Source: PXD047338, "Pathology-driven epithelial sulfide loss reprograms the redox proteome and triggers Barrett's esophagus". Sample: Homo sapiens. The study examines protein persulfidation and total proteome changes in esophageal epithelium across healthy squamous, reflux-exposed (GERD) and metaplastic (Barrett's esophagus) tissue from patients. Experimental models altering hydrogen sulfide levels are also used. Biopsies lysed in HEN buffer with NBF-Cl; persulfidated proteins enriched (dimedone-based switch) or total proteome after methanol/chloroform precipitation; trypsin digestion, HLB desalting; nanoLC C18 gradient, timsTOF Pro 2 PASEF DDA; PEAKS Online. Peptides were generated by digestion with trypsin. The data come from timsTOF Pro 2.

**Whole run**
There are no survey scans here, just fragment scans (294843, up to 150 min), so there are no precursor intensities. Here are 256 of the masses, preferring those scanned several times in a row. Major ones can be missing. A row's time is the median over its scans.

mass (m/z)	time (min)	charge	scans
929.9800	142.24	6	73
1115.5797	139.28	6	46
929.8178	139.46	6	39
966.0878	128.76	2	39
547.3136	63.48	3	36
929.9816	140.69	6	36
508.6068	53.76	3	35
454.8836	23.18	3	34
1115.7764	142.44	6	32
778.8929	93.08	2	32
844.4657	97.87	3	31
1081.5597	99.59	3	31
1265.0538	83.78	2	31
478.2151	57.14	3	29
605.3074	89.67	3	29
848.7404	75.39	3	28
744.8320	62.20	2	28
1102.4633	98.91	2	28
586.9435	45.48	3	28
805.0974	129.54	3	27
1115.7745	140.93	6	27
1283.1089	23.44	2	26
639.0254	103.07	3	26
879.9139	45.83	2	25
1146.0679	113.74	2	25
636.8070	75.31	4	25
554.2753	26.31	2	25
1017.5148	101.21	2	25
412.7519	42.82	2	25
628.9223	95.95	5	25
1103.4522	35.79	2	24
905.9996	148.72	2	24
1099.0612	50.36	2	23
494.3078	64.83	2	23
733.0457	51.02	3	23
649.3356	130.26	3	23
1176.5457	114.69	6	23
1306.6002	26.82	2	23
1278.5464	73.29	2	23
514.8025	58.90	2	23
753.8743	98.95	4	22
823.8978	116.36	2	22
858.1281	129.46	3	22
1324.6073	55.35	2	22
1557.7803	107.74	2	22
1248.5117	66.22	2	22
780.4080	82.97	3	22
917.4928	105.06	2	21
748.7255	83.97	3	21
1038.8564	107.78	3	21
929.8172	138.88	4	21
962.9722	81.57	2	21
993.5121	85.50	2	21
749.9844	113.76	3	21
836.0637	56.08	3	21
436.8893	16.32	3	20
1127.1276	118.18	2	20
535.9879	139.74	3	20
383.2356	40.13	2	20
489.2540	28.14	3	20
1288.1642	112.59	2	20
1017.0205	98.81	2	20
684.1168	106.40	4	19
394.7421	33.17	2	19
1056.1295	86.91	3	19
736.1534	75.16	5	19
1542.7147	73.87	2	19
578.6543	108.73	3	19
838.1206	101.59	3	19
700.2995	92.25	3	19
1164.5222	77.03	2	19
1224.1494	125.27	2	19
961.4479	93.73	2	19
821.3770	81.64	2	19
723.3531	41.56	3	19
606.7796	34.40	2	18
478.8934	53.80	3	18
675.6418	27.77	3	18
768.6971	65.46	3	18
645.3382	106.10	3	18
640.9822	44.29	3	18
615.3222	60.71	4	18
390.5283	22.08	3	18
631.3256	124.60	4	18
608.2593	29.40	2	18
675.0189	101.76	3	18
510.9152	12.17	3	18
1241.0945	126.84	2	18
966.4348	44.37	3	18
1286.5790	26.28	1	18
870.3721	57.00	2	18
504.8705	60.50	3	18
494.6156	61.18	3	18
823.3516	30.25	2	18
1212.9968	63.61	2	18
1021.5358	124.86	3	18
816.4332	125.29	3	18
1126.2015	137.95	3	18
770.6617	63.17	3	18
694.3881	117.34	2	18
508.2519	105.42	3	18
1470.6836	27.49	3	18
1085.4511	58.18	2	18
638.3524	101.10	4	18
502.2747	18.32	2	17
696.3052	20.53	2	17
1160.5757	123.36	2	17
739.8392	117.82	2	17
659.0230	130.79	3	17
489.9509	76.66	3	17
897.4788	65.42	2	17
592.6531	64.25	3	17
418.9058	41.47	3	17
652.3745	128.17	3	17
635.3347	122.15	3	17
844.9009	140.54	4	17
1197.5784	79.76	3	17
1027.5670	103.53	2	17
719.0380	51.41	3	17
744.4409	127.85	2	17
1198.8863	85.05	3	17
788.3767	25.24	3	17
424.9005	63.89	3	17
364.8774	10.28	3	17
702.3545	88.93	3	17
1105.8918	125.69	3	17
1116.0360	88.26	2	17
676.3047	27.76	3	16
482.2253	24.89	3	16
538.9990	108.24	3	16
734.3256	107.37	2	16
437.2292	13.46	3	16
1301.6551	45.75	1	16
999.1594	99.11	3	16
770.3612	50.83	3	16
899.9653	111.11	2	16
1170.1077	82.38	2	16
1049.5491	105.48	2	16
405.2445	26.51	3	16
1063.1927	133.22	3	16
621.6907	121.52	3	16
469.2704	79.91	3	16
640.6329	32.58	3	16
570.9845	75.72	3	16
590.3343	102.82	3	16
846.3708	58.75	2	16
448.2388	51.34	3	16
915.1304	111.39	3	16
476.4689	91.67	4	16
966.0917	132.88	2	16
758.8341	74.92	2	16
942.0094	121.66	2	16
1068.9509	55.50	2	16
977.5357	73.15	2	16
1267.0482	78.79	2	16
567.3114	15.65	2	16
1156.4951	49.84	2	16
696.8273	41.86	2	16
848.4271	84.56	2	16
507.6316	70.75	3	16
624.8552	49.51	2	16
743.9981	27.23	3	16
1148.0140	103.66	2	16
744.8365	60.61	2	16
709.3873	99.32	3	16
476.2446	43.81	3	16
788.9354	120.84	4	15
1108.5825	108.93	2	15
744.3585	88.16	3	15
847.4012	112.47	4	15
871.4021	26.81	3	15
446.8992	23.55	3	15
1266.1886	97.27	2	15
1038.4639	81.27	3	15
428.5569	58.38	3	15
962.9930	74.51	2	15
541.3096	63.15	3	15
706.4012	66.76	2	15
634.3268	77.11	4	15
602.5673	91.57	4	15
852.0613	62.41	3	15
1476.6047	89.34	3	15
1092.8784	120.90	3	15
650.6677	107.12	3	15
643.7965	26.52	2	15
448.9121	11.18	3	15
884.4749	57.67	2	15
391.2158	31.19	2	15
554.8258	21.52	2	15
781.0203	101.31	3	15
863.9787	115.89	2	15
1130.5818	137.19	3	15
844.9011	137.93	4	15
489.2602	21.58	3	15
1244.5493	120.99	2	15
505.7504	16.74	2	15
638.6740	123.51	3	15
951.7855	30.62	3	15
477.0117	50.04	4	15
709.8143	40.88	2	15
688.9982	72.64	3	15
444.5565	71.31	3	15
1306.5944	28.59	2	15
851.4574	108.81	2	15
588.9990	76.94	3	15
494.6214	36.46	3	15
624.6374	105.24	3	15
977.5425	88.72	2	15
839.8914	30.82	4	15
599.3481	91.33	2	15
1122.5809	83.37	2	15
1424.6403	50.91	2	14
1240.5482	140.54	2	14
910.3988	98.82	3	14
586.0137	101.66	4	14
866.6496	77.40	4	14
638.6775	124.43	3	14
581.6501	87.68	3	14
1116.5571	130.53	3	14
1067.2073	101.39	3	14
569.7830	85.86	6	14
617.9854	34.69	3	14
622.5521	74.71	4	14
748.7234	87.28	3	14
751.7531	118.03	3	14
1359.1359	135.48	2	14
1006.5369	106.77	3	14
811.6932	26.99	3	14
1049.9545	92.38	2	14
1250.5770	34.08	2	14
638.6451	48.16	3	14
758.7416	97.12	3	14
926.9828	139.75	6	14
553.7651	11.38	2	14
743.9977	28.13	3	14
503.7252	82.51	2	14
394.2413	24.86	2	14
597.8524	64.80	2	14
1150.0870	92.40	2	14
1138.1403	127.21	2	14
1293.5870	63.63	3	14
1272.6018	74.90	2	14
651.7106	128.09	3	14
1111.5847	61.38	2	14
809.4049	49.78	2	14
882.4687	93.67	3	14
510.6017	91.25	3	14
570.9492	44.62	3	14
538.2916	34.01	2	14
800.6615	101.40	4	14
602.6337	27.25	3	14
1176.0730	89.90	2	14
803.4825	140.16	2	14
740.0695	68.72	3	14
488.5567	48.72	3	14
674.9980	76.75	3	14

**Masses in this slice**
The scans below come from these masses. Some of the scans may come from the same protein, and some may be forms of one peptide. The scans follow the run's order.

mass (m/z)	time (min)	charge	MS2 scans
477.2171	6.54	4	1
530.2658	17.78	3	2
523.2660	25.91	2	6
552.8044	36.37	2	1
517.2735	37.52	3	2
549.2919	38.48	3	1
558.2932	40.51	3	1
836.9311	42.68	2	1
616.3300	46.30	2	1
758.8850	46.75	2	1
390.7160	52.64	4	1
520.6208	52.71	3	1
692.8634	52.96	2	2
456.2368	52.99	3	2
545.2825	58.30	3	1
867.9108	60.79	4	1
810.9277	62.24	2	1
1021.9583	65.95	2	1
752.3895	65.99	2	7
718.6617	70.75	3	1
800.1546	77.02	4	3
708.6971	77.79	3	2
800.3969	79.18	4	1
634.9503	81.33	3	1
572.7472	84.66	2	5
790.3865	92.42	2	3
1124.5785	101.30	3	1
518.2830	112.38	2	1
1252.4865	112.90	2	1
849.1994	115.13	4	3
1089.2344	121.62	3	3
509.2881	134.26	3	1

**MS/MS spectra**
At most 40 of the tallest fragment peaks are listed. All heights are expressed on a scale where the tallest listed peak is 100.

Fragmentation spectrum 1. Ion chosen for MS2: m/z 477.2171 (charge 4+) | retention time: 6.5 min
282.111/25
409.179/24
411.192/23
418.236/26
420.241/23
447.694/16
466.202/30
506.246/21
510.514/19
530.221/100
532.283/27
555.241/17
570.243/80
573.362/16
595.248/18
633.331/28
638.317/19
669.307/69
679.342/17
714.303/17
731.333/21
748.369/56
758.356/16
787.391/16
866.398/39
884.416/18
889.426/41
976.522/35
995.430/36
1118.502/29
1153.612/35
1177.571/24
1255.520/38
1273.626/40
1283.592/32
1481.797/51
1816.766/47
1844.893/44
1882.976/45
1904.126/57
Candidate sequences:
  M(+15.99)REHVM(+15.99)NEVDTNKDR (prob. 99%)
From: Nucleobindin-2 (NUCB2, P80303)
Peak annotations: {"y(3) +KDR": 418.24, "y(4) +N": 532.28, "y(5) +T": 633.33, "y(6) +D": 748.37, "b(4)": 570.24, "b(5) +V": 669.31, "b(8)(2+) +M(+15.99)NE": 530.22, "y(6)-NH3": 731.33, "b(4)-CH4SO": 506.25, "b(7)-CH4SO": 866.40, "b(8)-CH4SO": 995.43, "b(10)-H2O": 1255.52}

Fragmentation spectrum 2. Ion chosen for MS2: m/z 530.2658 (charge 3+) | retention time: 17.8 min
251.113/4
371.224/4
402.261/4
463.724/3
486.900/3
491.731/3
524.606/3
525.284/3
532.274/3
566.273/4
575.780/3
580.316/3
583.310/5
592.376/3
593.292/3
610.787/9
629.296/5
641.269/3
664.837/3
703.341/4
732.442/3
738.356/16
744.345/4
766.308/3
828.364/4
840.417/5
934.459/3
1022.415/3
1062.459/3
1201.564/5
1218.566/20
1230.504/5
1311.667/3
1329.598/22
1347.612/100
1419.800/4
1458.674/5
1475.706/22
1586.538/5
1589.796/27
Candidate sequences:
  LKESEEANEDLRR (prob. 90%)
From: Golgin subfamily B member 1 (GOLGB1, Q14789)
Peak annotations: {"y(9)(2+)": 566.27, "y(10) +S": 1218.57, "y(11) +E": 1347.61, "y(12) +K": 1475.71, "y(12)(2+)": 738.36, "b(3) +LKE": 371.22, "y(11)-H2O": 1329.60, "y(12)-NH3": 1458.67}

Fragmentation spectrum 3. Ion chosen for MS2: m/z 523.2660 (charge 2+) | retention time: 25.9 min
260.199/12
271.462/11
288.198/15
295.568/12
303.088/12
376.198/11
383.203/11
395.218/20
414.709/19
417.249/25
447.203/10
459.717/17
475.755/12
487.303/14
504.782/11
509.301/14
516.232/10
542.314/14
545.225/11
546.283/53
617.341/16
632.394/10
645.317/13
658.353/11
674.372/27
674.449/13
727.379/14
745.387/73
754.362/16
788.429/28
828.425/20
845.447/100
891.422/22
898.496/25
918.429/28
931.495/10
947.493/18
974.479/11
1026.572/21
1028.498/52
Candidate sequences:
  AEGNKEELR (prob. 99%)
From: Phosphopentomutase (PGM2, Q96G03)
Peak annotations: {"y(2) +LR": 288.20, "y(3) +E": 417.25, "y(4) +E": 546.28, "y(5) +K": 674.37, "y(6) +N": 788.43, "y(7) +G": 845.45, "y(8) +E": 974.48, "y(7)-NH3": 828.43, "y(7)-NH3(2+)": 414.71}

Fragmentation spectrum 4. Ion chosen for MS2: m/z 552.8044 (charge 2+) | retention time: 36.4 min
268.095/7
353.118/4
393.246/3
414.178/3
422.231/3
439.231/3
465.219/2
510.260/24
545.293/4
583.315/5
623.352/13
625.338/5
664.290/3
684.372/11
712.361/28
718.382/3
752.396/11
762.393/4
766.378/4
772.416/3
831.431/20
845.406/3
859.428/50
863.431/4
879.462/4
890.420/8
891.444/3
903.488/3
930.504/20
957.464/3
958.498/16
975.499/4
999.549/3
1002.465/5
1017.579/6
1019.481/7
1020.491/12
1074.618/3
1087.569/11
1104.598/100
Candidate sequences:
  SPLREEFVK (prob. 99%)
From: Transmembrane protease serine 11E (TMPRSS11E, Q9UL52)
Peak annotations: {"y(3) +FVK": 393.25, "y(8)": 1017.58, "b(5)": 583.32, "b(6) +E": 712.36, "b(7) +F": 859.43, "b(8) +V": 958.50, "y(7)-NH3": 903.49, "y(8)-H2O": 999.55, "a(7)": 831.43, "a(8)": 930.50, "precursor": 1104.60}

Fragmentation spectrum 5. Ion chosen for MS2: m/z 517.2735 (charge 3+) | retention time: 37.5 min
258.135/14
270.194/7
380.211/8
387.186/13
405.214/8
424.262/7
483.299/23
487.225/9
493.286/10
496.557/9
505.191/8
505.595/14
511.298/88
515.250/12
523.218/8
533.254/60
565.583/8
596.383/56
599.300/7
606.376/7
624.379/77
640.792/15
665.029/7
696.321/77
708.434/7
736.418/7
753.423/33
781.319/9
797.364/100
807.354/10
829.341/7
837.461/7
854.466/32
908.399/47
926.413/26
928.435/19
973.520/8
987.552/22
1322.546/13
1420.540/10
Candidate sequences:
  LRPGSIETYEQEK (prob. 90%)
From: Dual specificity protein phosphatase 23 (DUSP23, Q9BVJ7)
Peak annotations: {"y(4)": 533.25, "y(5) +Y": 696.32, "y(6) +T": 797.36, "y(7) +E": 926.41, "y(11)(2+)": 640.79, "b(2) +LR": 270.19, "b(4) +PG": 424.26, "b(5) +S": 511.30, "b(6) +I": 624.38, "b(7) +E": 753.42, "b(8) +T": 854.47, "y(3)-NH3": 387.19, "y(4)-H2O": 515.25, "y(7)-H2O": 908.40, "b(5)-H2O": 493.29, "b(6)-H2O": 606.38, "b(8)-NH3": 837.46, "a(5)": 483.30, "a(6)": 596.38}

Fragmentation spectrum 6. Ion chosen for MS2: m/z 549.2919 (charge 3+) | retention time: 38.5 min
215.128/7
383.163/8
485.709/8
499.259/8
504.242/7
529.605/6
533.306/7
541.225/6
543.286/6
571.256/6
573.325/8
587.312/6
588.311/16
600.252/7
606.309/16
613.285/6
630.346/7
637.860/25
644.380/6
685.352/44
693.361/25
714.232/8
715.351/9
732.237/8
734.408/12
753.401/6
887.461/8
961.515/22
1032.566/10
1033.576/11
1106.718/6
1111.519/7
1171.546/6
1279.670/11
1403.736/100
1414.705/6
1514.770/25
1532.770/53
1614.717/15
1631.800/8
Candidate sequences:
  LEEELANLKDESKK (prob. 99%)
From: Golgin subfamily B member 1 (GOLGB1, Q14789)
Peak annotations: {"y(5)": 606.31, "y(6) +K": 734.41, "y(8) +NL": 961.52, "y(9) +A": 1032.57, "y(10)(2+) +L": 573.33, "y(11)(2+) +E": 637.86, "y(12) +E": 1403.74, "y(13) +E": 1532.77, "b(6)": 685.35, "y(12)-H2O(2+)": 693.36, "y(13)-H2O": 1514.77, "precursor-H2O(3+)": 543.29, "y(9)+i": 1033.58}

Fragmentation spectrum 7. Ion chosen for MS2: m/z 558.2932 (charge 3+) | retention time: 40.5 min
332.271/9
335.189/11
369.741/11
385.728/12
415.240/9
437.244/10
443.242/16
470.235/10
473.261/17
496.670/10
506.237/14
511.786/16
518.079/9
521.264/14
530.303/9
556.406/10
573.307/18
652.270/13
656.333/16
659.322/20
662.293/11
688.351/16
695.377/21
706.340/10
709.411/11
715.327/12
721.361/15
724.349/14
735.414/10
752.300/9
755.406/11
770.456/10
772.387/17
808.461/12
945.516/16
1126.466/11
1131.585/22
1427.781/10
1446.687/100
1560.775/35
Candidate sequences:
  LLEGEDAHLTQYK(+27.99)K (prob. 30%)
  LLEGEDAHLT(+27.99)QYKK (prob. 5%)
From: Keratin, type I cytoskeletal 17 (KRT17, Q04695) (or a close relative), a common contaminant, if the peptide is right
Peak annotations for the leading candidate: {"y(5)": 695.38, "y(6) +L": 808.46, "y(7) +H": 945.52, "y(7)(2+)": 473.26, "y(9) +DA": 1131.59, "y(11)(2+) +GE": 659.32, "y(12) +E": 1446.69, "y(12)-NH3(2+)": 715.33}

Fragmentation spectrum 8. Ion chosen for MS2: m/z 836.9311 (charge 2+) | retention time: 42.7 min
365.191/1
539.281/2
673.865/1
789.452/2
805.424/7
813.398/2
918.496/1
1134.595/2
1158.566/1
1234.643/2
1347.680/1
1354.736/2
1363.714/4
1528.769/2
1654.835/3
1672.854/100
Candidate sequences:
  RLLEGEDAHLTQYK (prob. 60%)
From: Keratin, type I cytoskeletal 17 (KRT17, Q04695) (or a close relative), a common contaminant, if the peptide is right
Peak annotations: {"y(4)": 539.28, "b(7)": 813.40, "b(10) +AHL": 1134.60, "b(12) +TQ": 1363.71}

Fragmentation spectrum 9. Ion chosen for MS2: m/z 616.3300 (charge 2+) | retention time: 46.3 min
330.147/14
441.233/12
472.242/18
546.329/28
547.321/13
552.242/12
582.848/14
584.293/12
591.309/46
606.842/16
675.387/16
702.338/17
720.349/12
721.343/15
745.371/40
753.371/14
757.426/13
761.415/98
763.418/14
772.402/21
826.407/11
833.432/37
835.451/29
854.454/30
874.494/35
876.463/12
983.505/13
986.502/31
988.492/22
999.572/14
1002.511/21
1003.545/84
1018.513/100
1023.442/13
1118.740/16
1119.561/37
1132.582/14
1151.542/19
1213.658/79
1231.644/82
Candidate sequences:
  VEELSQALSQK (prob. 99%)
From: Golgin subfamily B member 1 (GOLGB1, Q14789)
Peak annotations: {"y(5)": 546.33, "y(7) +SQ": 761.42, "y(8) +L": 874.49, "y(9) +E": 1003.55, "y(10) +E": 1132.58, "y(9)-NH3": 986.50}
Likely interfering peptide: ITGQLESLESR, charge 2, m/z 616.83; its peaks: y(5) 591.31, y(6) 720.35, y(7) 833.43, y(9) 1018.51, y(10) 1119.56

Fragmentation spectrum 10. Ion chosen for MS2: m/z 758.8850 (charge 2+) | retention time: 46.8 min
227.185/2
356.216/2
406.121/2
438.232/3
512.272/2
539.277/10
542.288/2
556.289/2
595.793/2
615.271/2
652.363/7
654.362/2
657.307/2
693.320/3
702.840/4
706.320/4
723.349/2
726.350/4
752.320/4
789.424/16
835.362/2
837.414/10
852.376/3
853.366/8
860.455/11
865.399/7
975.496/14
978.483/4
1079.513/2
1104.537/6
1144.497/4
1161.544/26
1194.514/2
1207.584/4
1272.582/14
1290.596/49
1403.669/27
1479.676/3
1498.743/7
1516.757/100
Candidate sequences:
  LLEGEDAHLTQYK (prob. 99%)
From: Keratin, type I cytoskeletal 17 (KRT17, Q04695) (or a close relative), a common contaminant
Peak annotations: {"y(3) +QYK": 438.23, "y(4) +T": 539.28, "y(5) +L": 652.36, "y(6) +H": 789.42, "y(7) +A": 860.46, "y(8) +D": 975.50, "y(9) +E": 1104.54, "y(10) +G": 1161.54, "y(11) +E": 1290.60, "y(12) +L": 1403.67, "b(3) +LLE": 356.22, "b(5) +GE": 542.29, "b(6) +D": 657.31, "b(8) +AH": 865.40, "b(9) +L": 978.48, "b(10) +T": 1079.51, "b(11) +Q": 1207.58, "y(11)-H2O": 1272.58, "b(11)-NH3(2+)": 595.79, "precursor": 1516.76}

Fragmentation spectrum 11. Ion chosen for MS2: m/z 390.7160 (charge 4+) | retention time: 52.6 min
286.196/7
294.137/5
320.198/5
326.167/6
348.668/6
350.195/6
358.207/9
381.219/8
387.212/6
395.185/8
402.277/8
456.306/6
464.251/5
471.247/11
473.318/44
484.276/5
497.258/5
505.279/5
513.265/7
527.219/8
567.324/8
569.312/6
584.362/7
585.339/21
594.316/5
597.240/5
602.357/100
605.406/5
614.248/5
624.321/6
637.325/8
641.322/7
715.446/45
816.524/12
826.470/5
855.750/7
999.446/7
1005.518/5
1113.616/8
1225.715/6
Candidate sequences:
  WDKNSLTLEAVKR (prob. 90%)
From: Phosphopentomutase (PGM2, Q96G03)
Peak annotations: {"y(3) +VKR": 402.28, "y(4) +A": 473.32, "y(5) +E": 602.36, "y(6) +L": 715.45, "y(5)-H2O": 584.36, "y(5)-NH3": 585.34, "y(10)-NH3": 1113.62, "b(4)-NH3": 527.22, "b(5)-NH3": 614.25, "b(8)-NH3(2+)": 471.25}

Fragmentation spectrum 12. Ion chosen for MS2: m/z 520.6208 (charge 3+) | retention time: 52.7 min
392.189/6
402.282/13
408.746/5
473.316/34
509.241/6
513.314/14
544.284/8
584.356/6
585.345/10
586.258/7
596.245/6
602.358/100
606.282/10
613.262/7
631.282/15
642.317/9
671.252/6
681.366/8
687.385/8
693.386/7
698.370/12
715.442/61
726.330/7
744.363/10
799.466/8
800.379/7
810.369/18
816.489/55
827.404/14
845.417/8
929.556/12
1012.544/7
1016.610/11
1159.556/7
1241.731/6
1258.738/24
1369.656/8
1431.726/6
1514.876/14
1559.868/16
The same neutral mass as scan 11, at another charge and at about the same time. The peaks in common include scan 11's y(3), y(4), y(5) and y(6).
Candidate sequences:
  WDKNSLTLEAVKR (prob. 99%)
From: Phosphopentomutase (PGM2, Q96G03)
Peak annotations: {"y(3) +VKR": 402.28, "y(4) +A": 473.32, "y(5) +E": 602.36, "y(6) +L": 715.44, "y(7) +T": 816.49, "y(7)(2+)": 408.75, "y(8) +L": 929.56, "y(9) +S": 1016.61, "y(11) +KN": 1258.74, "y(12)(2+) +D": 687.39, "b(5)": 631.28, "b(6) +L": 744.36, "b(7) +T": 845.42, "y(5)-H2O": 584.36, "y(7)-NH3": 799.47, "y(11)-NH3": 1241.73, "b(5)-H2O": 613.26, "b(7)-H2O": 827.40}

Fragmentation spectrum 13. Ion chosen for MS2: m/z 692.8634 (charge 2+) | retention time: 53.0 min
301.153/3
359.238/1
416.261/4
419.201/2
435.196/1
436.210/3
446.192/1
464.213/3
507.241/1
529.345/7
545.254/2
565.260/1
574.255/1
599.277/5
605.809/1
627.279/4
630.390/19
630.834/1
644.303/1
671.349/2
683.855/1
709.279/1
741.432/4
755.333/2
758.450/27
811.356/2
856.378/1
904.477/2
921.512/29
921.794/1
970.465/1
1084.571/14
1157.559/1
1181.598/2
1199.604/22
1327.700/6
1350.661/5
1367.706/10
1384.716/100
Candidate sequences:
  GKDYYQTLGLAR (prob. 99%)
From: DnaJ homolog subfamily B member 1 (DNAJB1, P25685)
Peak annotations: {"y(3) +LAR": 359.24, "y(4) +G": 416.26, "y(5) +L": 529.35, "y(6) +T": 630.39, "y(7) +Q": 758.45, "y(8) +Y": 921.51, "y(9) +Y": 1084.57, "y(10) +D": 1199.60, "y(11) +K": 1327.70, "b(3) +GKD": 301.15, "b(4) +Y": 464.21, "b(5) +Y": 627.28, "b(6) +Q": 755.33, "b(7) +T": 856.38, "b(11)(2+)": 605.81, "y(7)-NH3": 741.43, "y(8)-NH3": 904.48, "y(10)-H2O": 1181.60, "a(5)": 599.28, "precursor-H2O(2+)": 683.86, "precursor": 1384.72}

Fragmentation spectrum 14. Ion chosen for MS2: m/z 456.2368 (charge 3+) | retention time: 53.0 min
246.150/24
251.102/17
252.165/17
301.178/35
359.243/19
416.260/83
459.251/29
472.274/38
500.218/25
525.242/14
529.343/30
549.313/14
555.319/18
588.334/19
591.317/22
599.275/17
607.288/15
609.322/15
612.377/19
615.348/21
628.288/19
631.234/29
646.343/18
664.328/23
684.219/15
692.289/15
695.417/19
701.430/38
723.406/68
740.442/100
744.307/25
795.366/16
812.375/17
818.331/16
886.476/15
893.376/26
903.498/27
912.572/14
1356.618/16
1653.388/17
Relative to scan 13, this peptide measures about 18.02 Da lighter. Recurring here: scan 13's y(3), y(4) and y(5). Moved by the same mass: scan 13's y(6) to 612.38, y(7) to 740.44, y(8) to 903.50.
Candidate sequences:
  GKDYYQT(-18.01)LGLAR (prob. 90%)
From: DnaJ homolog subfamily B member 1 (DNAJB1, P25685)
Peak annotations: {"y(3) +LAR": 359.24, "y(4) +G": 416.26, "y(5) +L": 529.34, "y(6) +T(-18.01)": 612.38, "y(7) +Q": 740.44, "y(8) +Y": 903.50, "y(7)-NH3": 723.41, "y(8)-NH3": 886.48, "y(11)-H2O(2+)": 646.34}

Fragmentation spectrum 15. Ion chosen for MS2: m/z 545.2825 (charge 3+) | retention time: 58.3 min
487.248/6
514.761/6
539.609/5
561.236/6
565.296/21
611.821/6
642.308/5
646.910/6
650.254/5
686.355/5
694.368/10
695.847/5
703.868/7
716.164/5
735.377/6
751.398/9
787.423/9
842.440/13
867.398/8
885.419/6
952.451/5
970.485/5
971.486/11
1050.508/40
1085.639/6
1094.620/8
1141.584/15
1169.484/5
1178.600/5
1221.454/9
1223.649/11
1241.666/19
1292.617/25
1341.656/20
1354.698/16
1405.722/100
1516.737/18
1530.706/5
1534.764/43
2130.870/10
Candidate sequences:
  VELNKPSDSVGKDVF (prob. 99%)
From: Egl nine homolog 1 (EGLN1, Q9GZT9)
Peak annotations: {"y(5)": 565.30, "y(7) +SV": 751.40, "y(10) +PSD": 1050.51, "y(11) +K": 1178.60, "y(13) +LN": 1405.72, "y(14) +E": 1534.76, "b(9)": 970.49, "y(13)-H2O(2+)": 694.37, "y(14)-H2O": 1516.74, "precursor-NH3(3+)": 539.61}

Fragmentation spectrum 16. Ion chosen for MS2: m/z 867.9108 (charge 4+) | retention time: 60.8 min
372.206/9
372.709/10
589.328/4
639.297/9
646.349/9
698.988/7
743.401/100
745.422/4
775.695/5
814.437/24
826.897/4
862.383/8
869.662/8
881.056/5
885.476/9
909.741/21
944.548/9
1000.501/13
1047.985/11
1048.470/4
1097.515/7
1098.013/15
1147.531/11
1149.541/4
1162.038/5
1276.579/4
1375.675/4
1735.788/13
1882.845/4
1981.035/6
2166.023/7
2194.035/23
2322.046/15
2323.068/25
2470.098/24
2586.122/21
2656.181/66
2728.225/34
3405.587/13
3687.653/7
Candidate sequences:
  KNHEEEMNALRGQVGGEIN(+0.98)VEMDAAPGVDLSR with an M+2 precursor (prob. 15%)
  KN(+0.98)HEEEMNALRGQVGGEINVEMDAAPGVDLSR with an M+2 precursor (prob. 15%)
  KNHEEEMN(+0.98)ALRGQVGGEINVEMDAAPGVDLSR with an M+2 precursor (prob. 15%)
  KNHEEEMNALRGQVGGEINVEMDAAPGVDLSR with an M+3 precursor (prob. 5%)
From: Keratin, type I cytoskeletal 17 (KRT17, Q04695) (or a close relative), a common contaminant, if the peptide is right
Peak annotations for the leading candidate: {"y(5)": 589.33, "y(6) +G": 646.35, "y(7) +P": 743.40, "y(7)(2+)": 372.21, "y(8) +A": 814.44, "y(9) +A": 885.48, "y(10) +D": 1000.50, "y(7)(2+)+i": 372.71}

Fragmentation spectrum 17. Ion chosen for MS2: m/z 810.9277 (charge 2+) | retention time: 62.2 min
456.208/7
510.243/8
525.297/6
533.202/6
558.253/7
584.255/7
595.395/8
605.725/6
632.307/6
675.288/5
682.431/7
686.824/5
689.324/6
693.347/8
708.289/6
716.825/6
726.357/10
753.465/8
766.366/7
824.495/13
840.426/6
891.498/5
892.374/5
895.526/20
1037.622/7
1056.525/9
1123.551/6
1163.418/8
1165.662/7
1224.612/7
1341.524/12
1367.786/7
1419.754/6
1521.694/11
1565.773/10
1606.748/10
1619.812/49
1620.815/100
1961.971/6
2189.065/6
Candidate sequences:
  PAASEGAAAAAASPPLLR (prob. 90%)
From: Synaptic vesicle membrane protein VAT-1 homolog (VAT1, Q99536)
Peak annotations: {"y(5)": 595.40, "y(6) +S": 682.43, "y(7) +A": 753.47, "y(8) +A": 824.50, "y(9) +A": 895.53, "y(11) +AA": 1037.62, "y(13) +GA": 1165.66, "b(5)": 456.21, "b(14)": 1123.55}

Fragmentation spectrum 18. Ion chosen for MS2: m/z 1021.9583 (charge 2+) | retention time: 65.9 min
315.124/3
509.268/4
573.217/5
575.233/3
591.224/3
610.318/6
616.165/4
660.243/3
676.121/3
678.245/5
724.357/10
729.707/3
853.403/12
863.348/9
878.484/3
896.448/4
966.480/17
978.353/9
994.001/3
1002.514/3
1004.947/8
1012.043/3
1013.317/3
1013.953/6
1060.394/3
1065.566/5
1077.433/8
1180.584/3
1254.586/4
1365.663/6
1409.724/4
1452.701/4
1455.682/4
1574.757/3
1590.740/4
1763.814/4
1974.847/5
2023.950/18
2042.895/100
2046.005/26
Candidate sequences:
  SSSAEESGQDVLENTFSQK (prob. 99%)
From: Golgin subfamily B member 1 (GOLGB1, Q14789)
Peak annotations: {"y(4)": 509.27, "y(5) +T": 610.32, "y(6) +N": 724.36, "y(7) +E": 853.40, "y(8) +L": 966.48, "y(9) +V": 1065.57, "y(10) +D": 1180.58, "y(12) +GQ": 1365.66, "y(13) +S": 1452.70, "b(6)": 591.22, "b(7) +S": 678.25, "b(9) +GQ": 863.35, "b(10) +D": 978.35, "b(11) +V": 1077.43, "y(16)-H2O": 1763.81, "b(4)-H2O": 315.12, "b(6)-H2O": 573.22, "b(7)-H2O": 660.24, "b(11)-NH3": 1060.39}

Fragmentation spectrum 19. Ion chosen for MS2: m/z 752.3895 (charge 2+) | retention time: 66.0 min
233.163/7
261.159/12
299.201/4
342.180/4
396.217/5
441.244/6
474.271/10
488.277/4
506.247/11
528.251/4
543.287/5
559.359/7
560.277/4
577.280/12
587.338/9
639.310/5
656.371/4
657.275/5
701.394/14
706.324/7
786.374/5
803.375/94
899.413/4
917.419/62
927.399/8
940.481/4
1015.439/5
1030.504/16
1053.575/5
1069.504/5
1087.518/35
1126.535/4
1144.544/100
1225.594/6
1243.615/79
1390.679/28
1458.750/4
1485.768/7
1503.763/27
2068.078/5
Candidate sequences:
  IFVGGLNPEATEEK (prob. 99%)
From: a variant or close relative of Heterogeneous nuclear ribonucleoprotein A/B (HNRNPAB, Q99729)
Peak annotations: {"y(4)": 506.25, "y(5) +A": 577.28, "y(6) +E": 706.32, "y(7) +P": 803.38, "y(8) +N": 917.42, "y(9) +L": 1030.50, "y(10) +G": 1087.52, "y(11) +G": 1144.54, "y(12) +V": 1243.62, "y(13) +F": 1390.68, "b(2) +IF": 261.16, "b(5) +VGG": 474.27, "b(7) +LN": 701.39, "y(8)-H2O": 899.41, "y(10)-H2O": 1069.50, "y(11)-H2O": 1126.54, "y(12)-H2O": 1225.59, "a(2)": 233.16, "precursor": 1503.76, "PEATEE internal": 657.28}

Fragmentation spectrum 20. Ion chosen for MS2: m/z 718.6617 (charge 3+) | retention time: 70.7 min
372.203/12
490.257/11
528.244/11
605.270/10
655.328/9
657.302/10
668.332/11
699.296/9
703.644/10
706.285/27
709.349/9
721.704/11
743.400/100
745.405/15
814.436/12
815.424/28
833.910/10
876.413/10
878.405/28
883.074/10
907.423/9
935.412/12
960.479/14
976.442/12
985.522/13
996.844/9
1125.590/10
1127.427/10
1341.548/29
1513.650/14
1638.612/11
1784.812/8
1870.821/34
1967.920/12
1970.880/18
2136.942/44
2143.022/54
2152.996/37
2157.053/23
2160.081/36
Candidate sequences:
  GQVGGEINVEM(+15.99)DAAPGVDLSR + an aluminium ion in place of three protons (+23.958 Da) (site open) (prob. 40%)
From: Keratin, type I cytoskeletal 17 (KRT17, Q04695) (or a close relative), a common contaminant, if the peptide is right
Peak annotations: {"y(4)": 490.26, "y(7) +PGV": 743.40, "y(7)(2+)": 372.20, "y(8) +A": 814.44, "y(14)": 1513.65, "y(16)(2+) +EI": 878.41, "y(18)(2+) +GG": 935.41, "b(6)": 528.24, "y(19)-NH3(2+)": 976.44}

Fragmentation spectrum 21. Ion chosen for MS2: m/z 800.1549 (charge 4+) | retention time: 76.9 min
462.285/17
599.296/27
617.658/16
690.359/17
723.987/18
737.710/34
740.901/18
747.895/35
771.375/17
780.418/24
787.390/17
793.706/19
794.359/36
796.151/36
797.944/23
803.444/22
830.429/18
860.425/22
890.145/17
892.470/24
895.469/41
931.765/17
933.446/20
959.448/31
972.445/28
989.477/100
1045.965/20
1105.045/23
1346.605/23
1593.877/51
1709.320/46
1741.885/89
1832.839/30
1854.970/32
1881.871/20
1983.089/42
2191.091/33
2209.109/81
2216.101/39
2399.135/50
Candidate sequences:
  KLNFNGEGEPEELM(+15.99)VDNWRPAQPLKNR (prob. 60%)
From: Carbonic anhydrase 2 (CA2, P00918), if the peptide is right
Peak annotations: {"y(12)(2+)": 747.90, "y(13) +V": 1593.88, "y(18)": 2209.11, "y(18)(2+)": 1105.05, "b(8)": 860.43, "b(9) +E": 989.48, "y(18)-H2O": 2191.09, "b(9)-NH3": 972.45, "b(14)-NH3(2+)": 794.36}

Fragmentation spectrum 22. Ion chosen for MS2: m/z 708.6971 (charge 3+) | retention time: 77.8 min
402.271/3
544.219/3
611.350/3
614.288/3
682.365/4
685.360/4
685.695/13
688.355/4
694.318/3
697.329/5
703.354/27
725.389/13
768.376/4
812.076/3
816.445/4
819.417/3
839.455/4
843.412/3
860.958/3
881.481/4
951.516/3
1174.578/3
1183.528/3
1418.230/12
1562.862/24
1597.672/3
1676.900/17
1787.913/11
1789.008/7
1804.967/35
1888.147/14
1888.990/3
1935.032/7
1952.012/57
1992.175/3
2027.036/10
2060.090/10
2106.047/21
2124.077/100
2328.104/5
Candidate sequences:
  ATM(+15.99)QNLNDRLASYLDKVR (prob. 90%)
From: Keratin, type I cytoskeletal 17 (KRT17, Q04695) (or a close relative), a common contaminant
Peak annotations: {"y(8)": 951.52, "y(12)(2+)": 725.39, "y(13) +L": 1562.86, "y(14) +N": 1676.90, "y(15) +Q": 1804.97, "y(16) +M(+15.99)": 1952.01, "y(15)-NH3": 1787.91, "b(5)-H2O": 544.22, "b(11)-NH3(2+)": 614.29, "precursor": 2124.08}

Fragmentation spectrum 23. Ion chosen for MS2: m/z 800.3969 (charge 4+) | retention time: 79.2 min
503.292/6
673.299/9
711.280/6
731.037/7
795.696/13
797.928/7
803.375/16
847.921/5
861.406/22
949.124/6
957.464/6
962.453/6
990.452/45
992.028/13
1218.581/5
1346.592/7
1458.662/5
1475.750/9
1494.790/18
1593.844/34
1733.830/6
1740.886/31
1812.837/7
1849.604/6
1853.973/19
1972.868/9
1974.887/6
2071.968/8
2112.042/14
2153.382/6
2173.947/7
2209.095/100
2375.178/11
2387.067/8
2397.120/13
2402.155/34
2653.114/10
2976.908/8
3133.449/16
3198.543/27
Candidate sequences:
  KLNFN(+0.98)GEGEPEELM(+15.99)VDNWRPAQPLKNR (prob. 65%)
  KLNFN(+0.98)GEGEPEELMVDNW(+15.99)RPAQPLKNR (prob. 10%)
From: Carbonic anhydrase 2 (CA2, P00918), if the peptide is right
Peak annotations for the leading candidate: {"y(12)": 1494.79, "y(13) +V": 1593.84, "y(14) +M(+15.99)": 1740.89, "y(15) +L": 1853.97, "y(16)(2+) +E": 992.03, "y(17) +E": 2112.04, "y(18) +P": 2209.10, "b(4)": 503.29, "b(8)": 861.41, "b(9) +E": 990.45, "b(12)(2+) +PEE": 673.30, "b(13) +L": 1458.66, "a(9)": 962.45, "precursor": 3198.54}

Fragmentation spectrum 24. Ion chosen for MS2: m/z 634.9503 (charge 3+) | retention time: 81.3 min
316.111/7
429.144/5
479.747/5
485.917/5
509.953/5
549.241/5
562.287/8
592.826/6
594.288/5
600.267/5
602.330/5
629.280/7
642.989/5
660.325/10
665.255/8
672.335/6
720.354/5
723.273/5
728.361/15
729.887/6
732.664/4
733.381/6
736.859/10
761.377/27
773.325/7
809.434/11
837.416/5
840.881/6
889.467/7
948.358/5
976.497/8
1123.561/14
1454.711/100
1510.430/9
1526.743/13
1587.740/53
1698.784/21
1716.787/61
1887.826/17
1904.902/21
Candidate sequences:
  DAEDW(+15.99)FFSKTEELNR (prob. 75%)
From: Keratin, type I cytoskeletal 17 (KRT17, Q04695) (or a close relative), a common contaminant, if the peptide is right
Peak annotations: {"y(5)": 660.33, "y(6) +T": 761.38, "y(7) +K": 889.47, "y(8) +S": 976.50, "y(9) +F": 1123.56, "y(9)(2+)": 562.29, "y(11)(2+) +W(+15.99)F": 736.86, "y(12) +D": 1587.74, "y(13) +E": 1716.79, "b(3) +DAE": 316.11, "y(8)-H2O(2+)": 479.75, "y(11)-H2O": 1454.71, "y(13)-H2O": 1698.78, "precursor-NH3(3+)": 629.28}

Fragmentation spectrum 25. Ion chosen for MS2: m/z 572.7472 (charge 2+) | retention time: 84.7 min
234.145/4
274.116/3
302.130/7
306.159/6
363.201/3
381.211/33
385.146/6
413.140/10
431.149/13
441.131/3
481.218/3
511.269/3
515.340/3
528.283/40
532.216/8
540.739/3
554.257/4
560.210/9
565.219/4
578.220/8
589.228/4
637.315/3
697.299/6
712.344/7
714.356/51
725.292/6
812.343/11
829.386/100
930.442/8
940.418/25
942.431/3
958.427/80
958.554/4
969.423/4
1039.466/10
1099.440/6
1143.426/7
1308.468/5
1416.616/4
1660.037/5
Candidate sequences:
  DAEDWFFSK (prob. 99%)
From: Keratin, type I cytoskeletal 17 (KRT17, Q04695) (or a close relative), a common contaminant
Peak annotations: {"y(2) +SK": 234.15, "y(3) +F": 381.21, "y(4) +F": 528.28, "y(5) +W": 714.36, "y(6) +D": 829.39, "y(7) +E": 958.43, "b(4)": 431.15, "y(3)-H2O": 363.20, "y(7)-H2O": 940.42, "EDWF internal": 578.22}

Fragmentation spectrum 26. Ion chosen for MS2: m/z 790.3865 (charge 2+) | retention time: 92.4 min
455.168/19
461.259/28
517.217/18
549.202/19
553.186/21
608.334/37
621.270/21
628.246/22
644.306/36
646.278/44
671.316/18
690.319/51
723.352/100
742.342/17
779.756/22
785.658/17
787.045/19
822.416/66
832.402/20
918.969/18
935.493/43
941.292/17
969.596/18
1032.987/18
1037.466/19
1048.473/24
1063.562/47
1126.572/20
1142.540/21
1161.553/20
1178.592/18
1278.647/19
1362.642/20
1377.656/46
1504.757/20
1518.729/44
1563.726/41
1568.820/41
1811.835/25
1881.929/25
Candidate sequences:
  SDVTNQLVDFQWK (prob. 99%)
From: COMM domain-containing protein 6 (COMMD6, Q7Z4G1)
Peak annotations: {"y(3) +QWK": 461.26, "y(5) +DF": 723.35, "y(6) +V": 822.42, "y(7) +L": 935.49, "y(8) +Q": 1063.56, "y(10) +TN": 1278.65, "b(5)": 517.22, "b(6)-NH3": 628.25}

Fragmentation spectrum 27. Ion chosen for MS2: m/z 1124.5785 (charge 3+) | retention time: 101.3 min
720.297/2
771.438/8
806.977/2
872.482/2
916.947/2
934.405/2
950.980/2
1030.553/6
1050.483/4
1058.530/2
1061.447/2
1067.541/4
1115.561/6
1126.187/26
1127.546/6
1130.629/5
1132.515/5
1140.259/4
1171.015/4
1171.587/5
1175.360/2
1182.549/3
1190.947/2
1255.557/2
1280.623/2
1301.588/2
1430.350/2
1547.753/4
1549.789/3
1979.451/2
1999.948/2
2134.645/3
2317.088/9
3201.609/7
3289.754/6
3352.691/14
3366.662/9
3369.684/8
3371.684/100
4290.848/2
Candidate sequences:
  QM(+15.99)NQTLQDKTNQIDLLQAEISENQAIIQK (prob. 60%)
From: Golgin subfamily B member 1 (GOLGB1, Q14789), if the peptide is right
Peak annotations: {"y(9)": 1030.55, "b(16)(2+)": 950.98, "b(20)(2+)": 1171.59, "b(11)-NH3": 1301.59}

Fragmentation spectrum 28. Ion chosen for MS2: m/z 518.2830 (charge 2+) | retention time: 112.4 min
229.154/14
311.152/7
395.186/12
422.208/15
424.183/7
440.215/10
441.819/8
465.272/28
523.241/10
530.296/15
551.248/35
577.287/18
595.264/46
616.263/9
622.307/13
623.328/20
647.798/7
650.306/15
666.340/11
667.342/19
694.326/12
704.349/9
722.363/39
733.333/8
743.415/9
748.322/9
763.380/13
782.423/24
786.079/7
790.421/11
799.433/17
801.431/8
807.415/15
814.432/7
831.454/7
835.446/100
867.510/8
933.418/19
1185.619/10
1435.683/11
Candidate sequences:
  TVLEQVLPI with an aluminium ion in place of three protons (+23.958 Da); the site is not settled (prob. 90%)
From: DnaJ homolog subfamily B member 1 (DNAJB1, P25685)
Peak annotations: {"y(2) +PI": 229.15, "y(6)": 722.36, "y(7) +L": 835.45, "b(5)": 595.26, "b(6) +V": 694.33, "b(7) +L": 807.42, "y(6)-H2O": 704.35, "a(6)": 666.34}

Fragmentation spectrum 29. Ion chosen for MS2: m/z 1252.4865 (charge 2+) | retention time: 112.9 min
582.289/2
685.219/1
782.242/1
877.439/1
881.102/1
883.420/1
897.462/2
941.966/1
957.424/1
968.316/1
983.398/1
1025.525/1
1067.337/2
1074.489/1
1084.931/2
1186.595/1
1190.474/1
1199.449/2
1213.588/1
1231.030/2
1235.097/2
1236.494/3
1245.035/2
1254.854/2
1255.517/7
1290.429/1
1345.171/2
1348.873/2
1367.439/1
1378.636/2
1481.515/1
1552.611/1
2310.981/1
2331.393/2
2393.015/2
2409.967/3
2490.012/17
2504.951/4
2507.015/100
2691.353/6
Candidate sequences: no confident match

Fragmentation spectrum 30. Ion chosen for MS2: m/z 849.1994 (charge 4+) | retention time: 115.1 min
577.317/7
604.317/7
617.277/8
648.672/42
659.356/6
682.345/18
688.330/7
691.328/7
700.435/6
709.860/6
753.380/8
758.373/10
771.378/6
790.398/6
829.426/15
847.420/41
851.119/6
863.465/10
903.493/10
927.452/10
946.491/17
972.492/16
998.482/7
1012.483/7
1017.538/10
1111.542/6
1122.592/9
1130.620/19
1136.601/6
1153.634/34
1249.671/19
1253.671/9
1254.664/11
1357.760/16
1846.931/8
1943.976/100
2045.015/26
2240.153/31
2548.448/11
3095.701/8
Candidate sequences:
  QGLYDRLPPLPVTPGM(+15.99)EGAGVVIAVGEGVSDRK (prob. 90%)
From: Synaptic vesicle membrane protein VAT-1 homolog (VAT1, Q99536)
Peak annotations: {"y(7)": 790.40, "y(8) +G": 847.42, "y(9) +V": 946.49, "y(10) +A": 1017.54, "y(11) +I": 1130.62, "y(19)": 1846.93, "y(20) +P": 1943.98, "y(20)(2+)": 972.49, "y(20)(3+)": 648.67, "y(21) +T": 2045.02, "y(21)(3+)": 682.35, "b(10)": 1153.63, "b(10)(2+)": 577.32, "b(7)-NH3": 829.43, "b(10)-NH3": 1136.60}

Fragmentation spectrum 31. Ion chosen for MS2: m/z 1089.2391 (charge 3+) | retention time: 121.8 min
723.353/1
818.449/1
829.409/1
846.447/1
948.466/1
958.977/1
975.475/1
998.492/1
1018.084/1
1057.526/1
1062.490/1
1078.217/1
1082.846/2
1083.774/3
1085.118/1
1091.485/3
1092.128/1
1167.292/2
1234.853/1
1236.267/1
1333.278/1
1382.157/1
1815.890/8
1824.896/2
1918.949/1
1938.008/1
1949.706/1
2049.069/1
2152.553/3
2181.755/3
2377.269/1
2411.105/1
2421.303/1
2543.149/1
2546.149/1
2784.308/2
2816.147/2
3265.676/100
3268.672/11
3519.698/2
Candidate sequences:
  QGLYDRLPPLPVTPGM(+15.99)EGAGVVIAVGEGVSDR (prob. 60%)
From: Synaptic vesicle membrane protein VAT-1 homolog (VAT1, Q99536), if the peptide is right
Peak annotations: {"y(19)": 1815.89, "y(20)(2+) +T": 958.98, "b(7)": 846.45, "b(18)": 1938.01, "b(23)": 2377.27, "y(22)-CH4SO": 2049.07, "b(7)-NH3": 829.41}

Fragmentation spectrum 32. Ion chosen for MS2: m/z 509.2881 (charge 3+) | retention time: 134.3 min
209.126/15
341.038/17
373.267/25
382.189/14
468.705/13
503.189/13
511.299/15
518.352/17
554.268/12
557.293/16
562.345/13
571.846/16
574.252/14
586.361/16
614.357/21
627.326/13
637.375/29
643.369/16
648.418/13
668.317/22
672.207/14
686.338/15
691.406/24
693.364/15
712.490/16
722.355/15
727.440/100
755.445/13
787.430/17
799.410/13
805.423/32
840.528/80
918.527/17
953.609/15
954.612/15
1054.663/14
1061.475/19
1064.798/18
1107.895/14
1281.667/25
Candidate sequences:
  M(+15.99)APWALLSPGVLVR (prob. 60%)
From: Palmitoyltransferase ZDHHC12 (ZDHHC12, Q96GR4), if the peptide is right
Peak annotations: {"y(7)": 727.44, "y(8) +L": 840.53, "y(9) +L": 953.61, "b(6)": 686.34, "b(7) +L": 799.41, "b(6)-H2O": 668.32, "y(9)+i": 954.61}

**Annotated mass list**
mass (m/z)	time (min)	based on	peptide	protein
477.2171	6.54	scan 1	M(+15.99)REHVM(+15.99)NEVDTNKDR	NUCB2
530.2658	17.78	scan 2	LKESEEANEDLRR	GOLGB1
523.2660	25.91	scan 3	AEGNKEELR	PGM2
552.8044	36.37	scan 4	SPLREEFVK	TMPRSS11E
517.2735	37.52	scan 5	LRPGSIETYEQEK	DUSP23
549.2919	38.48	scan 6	LEEELANLKDESKK	GOLGB1
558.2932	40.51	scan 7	LLEGEDAHLTQYK(+27.99)K (only a guess)	KRT17 (or a close relative), a contaminant, if the peptide is right
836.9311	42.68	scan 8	RLLEGEDAHLTQYK (uncertain)	KRT17 (or a close relative), a contaminant, if the peptide is right
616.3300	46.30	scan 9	VEELSQALSQK	GOLGB1
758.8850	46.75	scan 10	LLEGEDAHLTQYK	KRT17 (or a close relative), a contaminant
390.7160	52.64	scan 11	WDKNSLTLEAVKR	PGM2
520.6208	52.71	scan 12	WDKNSLTLEAVKR	PGM2
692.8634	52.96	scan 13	GKDYYQTLGLAR	DNAJB1
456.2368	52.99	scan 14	GKDYYQT(-18.01)LGLAR	DNAJB1
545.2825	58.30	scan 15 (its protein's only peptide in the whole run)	VELNKPSDSVGKDVF	EGLN1 (rests on one peptide)
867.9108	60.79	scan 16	KNHEEEMNALRGQVGGEIN(+0.98)VEMDAAPGVDLSR with an M+2 precursor (only a guess)	KRT17 (or a close relative), a contaminant, if the peptide is right
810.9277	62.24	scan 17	PAASEGAAAAAASPPLLR	VAT1
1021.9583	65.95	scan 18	SSSAEESGQDVLENTFSQK	GOLGB1
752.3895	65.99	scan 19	IFVGGLNPEATEEK	a variant or close relative of HNRNPAB
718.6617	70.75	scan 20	GQVGGEINVEM(+15.99)DAAPGVDLSR with an aluminium ion in place of three protons (+23.958 Da); the site is not settled (only a guess)	KRT17 (or a close relative), a contaminant, if the peptide is right
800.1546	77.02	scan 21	KLNFNGEGEPEELM(+15.99)VDNWRPAQPLKNR (uncertain)	CA2, if the peptide is right
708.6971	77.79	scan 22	ATM(+15.99)QNLNDRLASYLDKVR	KRT17 (or a close relative), a contaminant
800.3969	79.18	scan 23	KLNFN(+0.98)GEGEPEELM(+15.99)VDNWRPAQPLKNR (uncertain)	CA2, if the peptide is right
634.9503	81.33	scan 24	DAEDW(+15.99)FFSKTEELNR (uncertain)	KRT17 (or a close relative), a contaminant, if the peptide is right
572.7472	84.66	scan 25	DAEDWFFSK	KRT17 (or a close relative), a contaminant
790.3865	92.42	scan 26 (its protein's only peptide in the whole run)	SDVTNQLVDFQWK	COMMD6 (rests on one peptide)
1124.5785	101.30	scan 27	QM(+15.99)NQTLQDKTNQIDLLQAEISENQAIIQK (uncertain)	GOLGB1, if the peptide is right
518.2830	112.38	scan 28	TVLEQVLPI and an aluminium ion in place of three protons (+23.958 Da), position not fixed by the fragments	DNAJB1
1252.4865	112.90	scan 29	unlabelled	-
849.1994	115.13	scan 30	QGLYDRLPPLPVTPGM(+15.99)EGAGVVIAVGEGVSDRK	VAT1
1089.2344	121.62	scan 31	QGLYDRLPPLPVTPGM(+15.99)EGAGVVIAVGEGVSDR (uncertain)	VAT1, if the peptide is right
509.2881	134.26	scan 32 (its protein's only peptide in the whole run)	M(+15.99)APWALLSPGVLVR (uncertain)	ZDHHC12, if the peptide is right (rests on one peptide)

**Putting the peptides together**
- Scans 2, 6, 9 and 18: 4 peptides of Golgin subfamily B member 1 (GOLGB1, Q14789). These scans cover residues 537-555, 861-871, 1012-1025 and 2576-2588 of its 3259 residues. Scan 27 may belong here too.
- Scans 3, 11 and 12: 2 peptides of Phosphopentomutase (PGM2, Q96G03). These scans cover residues 25-37 and 40-48 of its 612 residues.
- Scans 10, 22 and 25: 3 peptides of Keratin, type I cytoskeletal 17 (KRT17, Q04695), a common contaminant. These scans cover residues 86-103, 270-278 and 387-399 of its 432 residues. Scans 7, 8, 16, 20 and 24 may belong here too.
- Scans 13, 14 and 28: 2 peptides of DnaJ homolog subfamily B member 1 (DNAJB1, P25685). These scans cover residues 2-13 and 332-340 of its 340 residues.
- Scans 17 and 30: 2 peptides of Synaptic vesicle membrane protein VAT-1 homolog (VAT1, Q99536). These scans cover residues 32-49 and 97-129 of its 393 residues. Scan 31 may belong here too.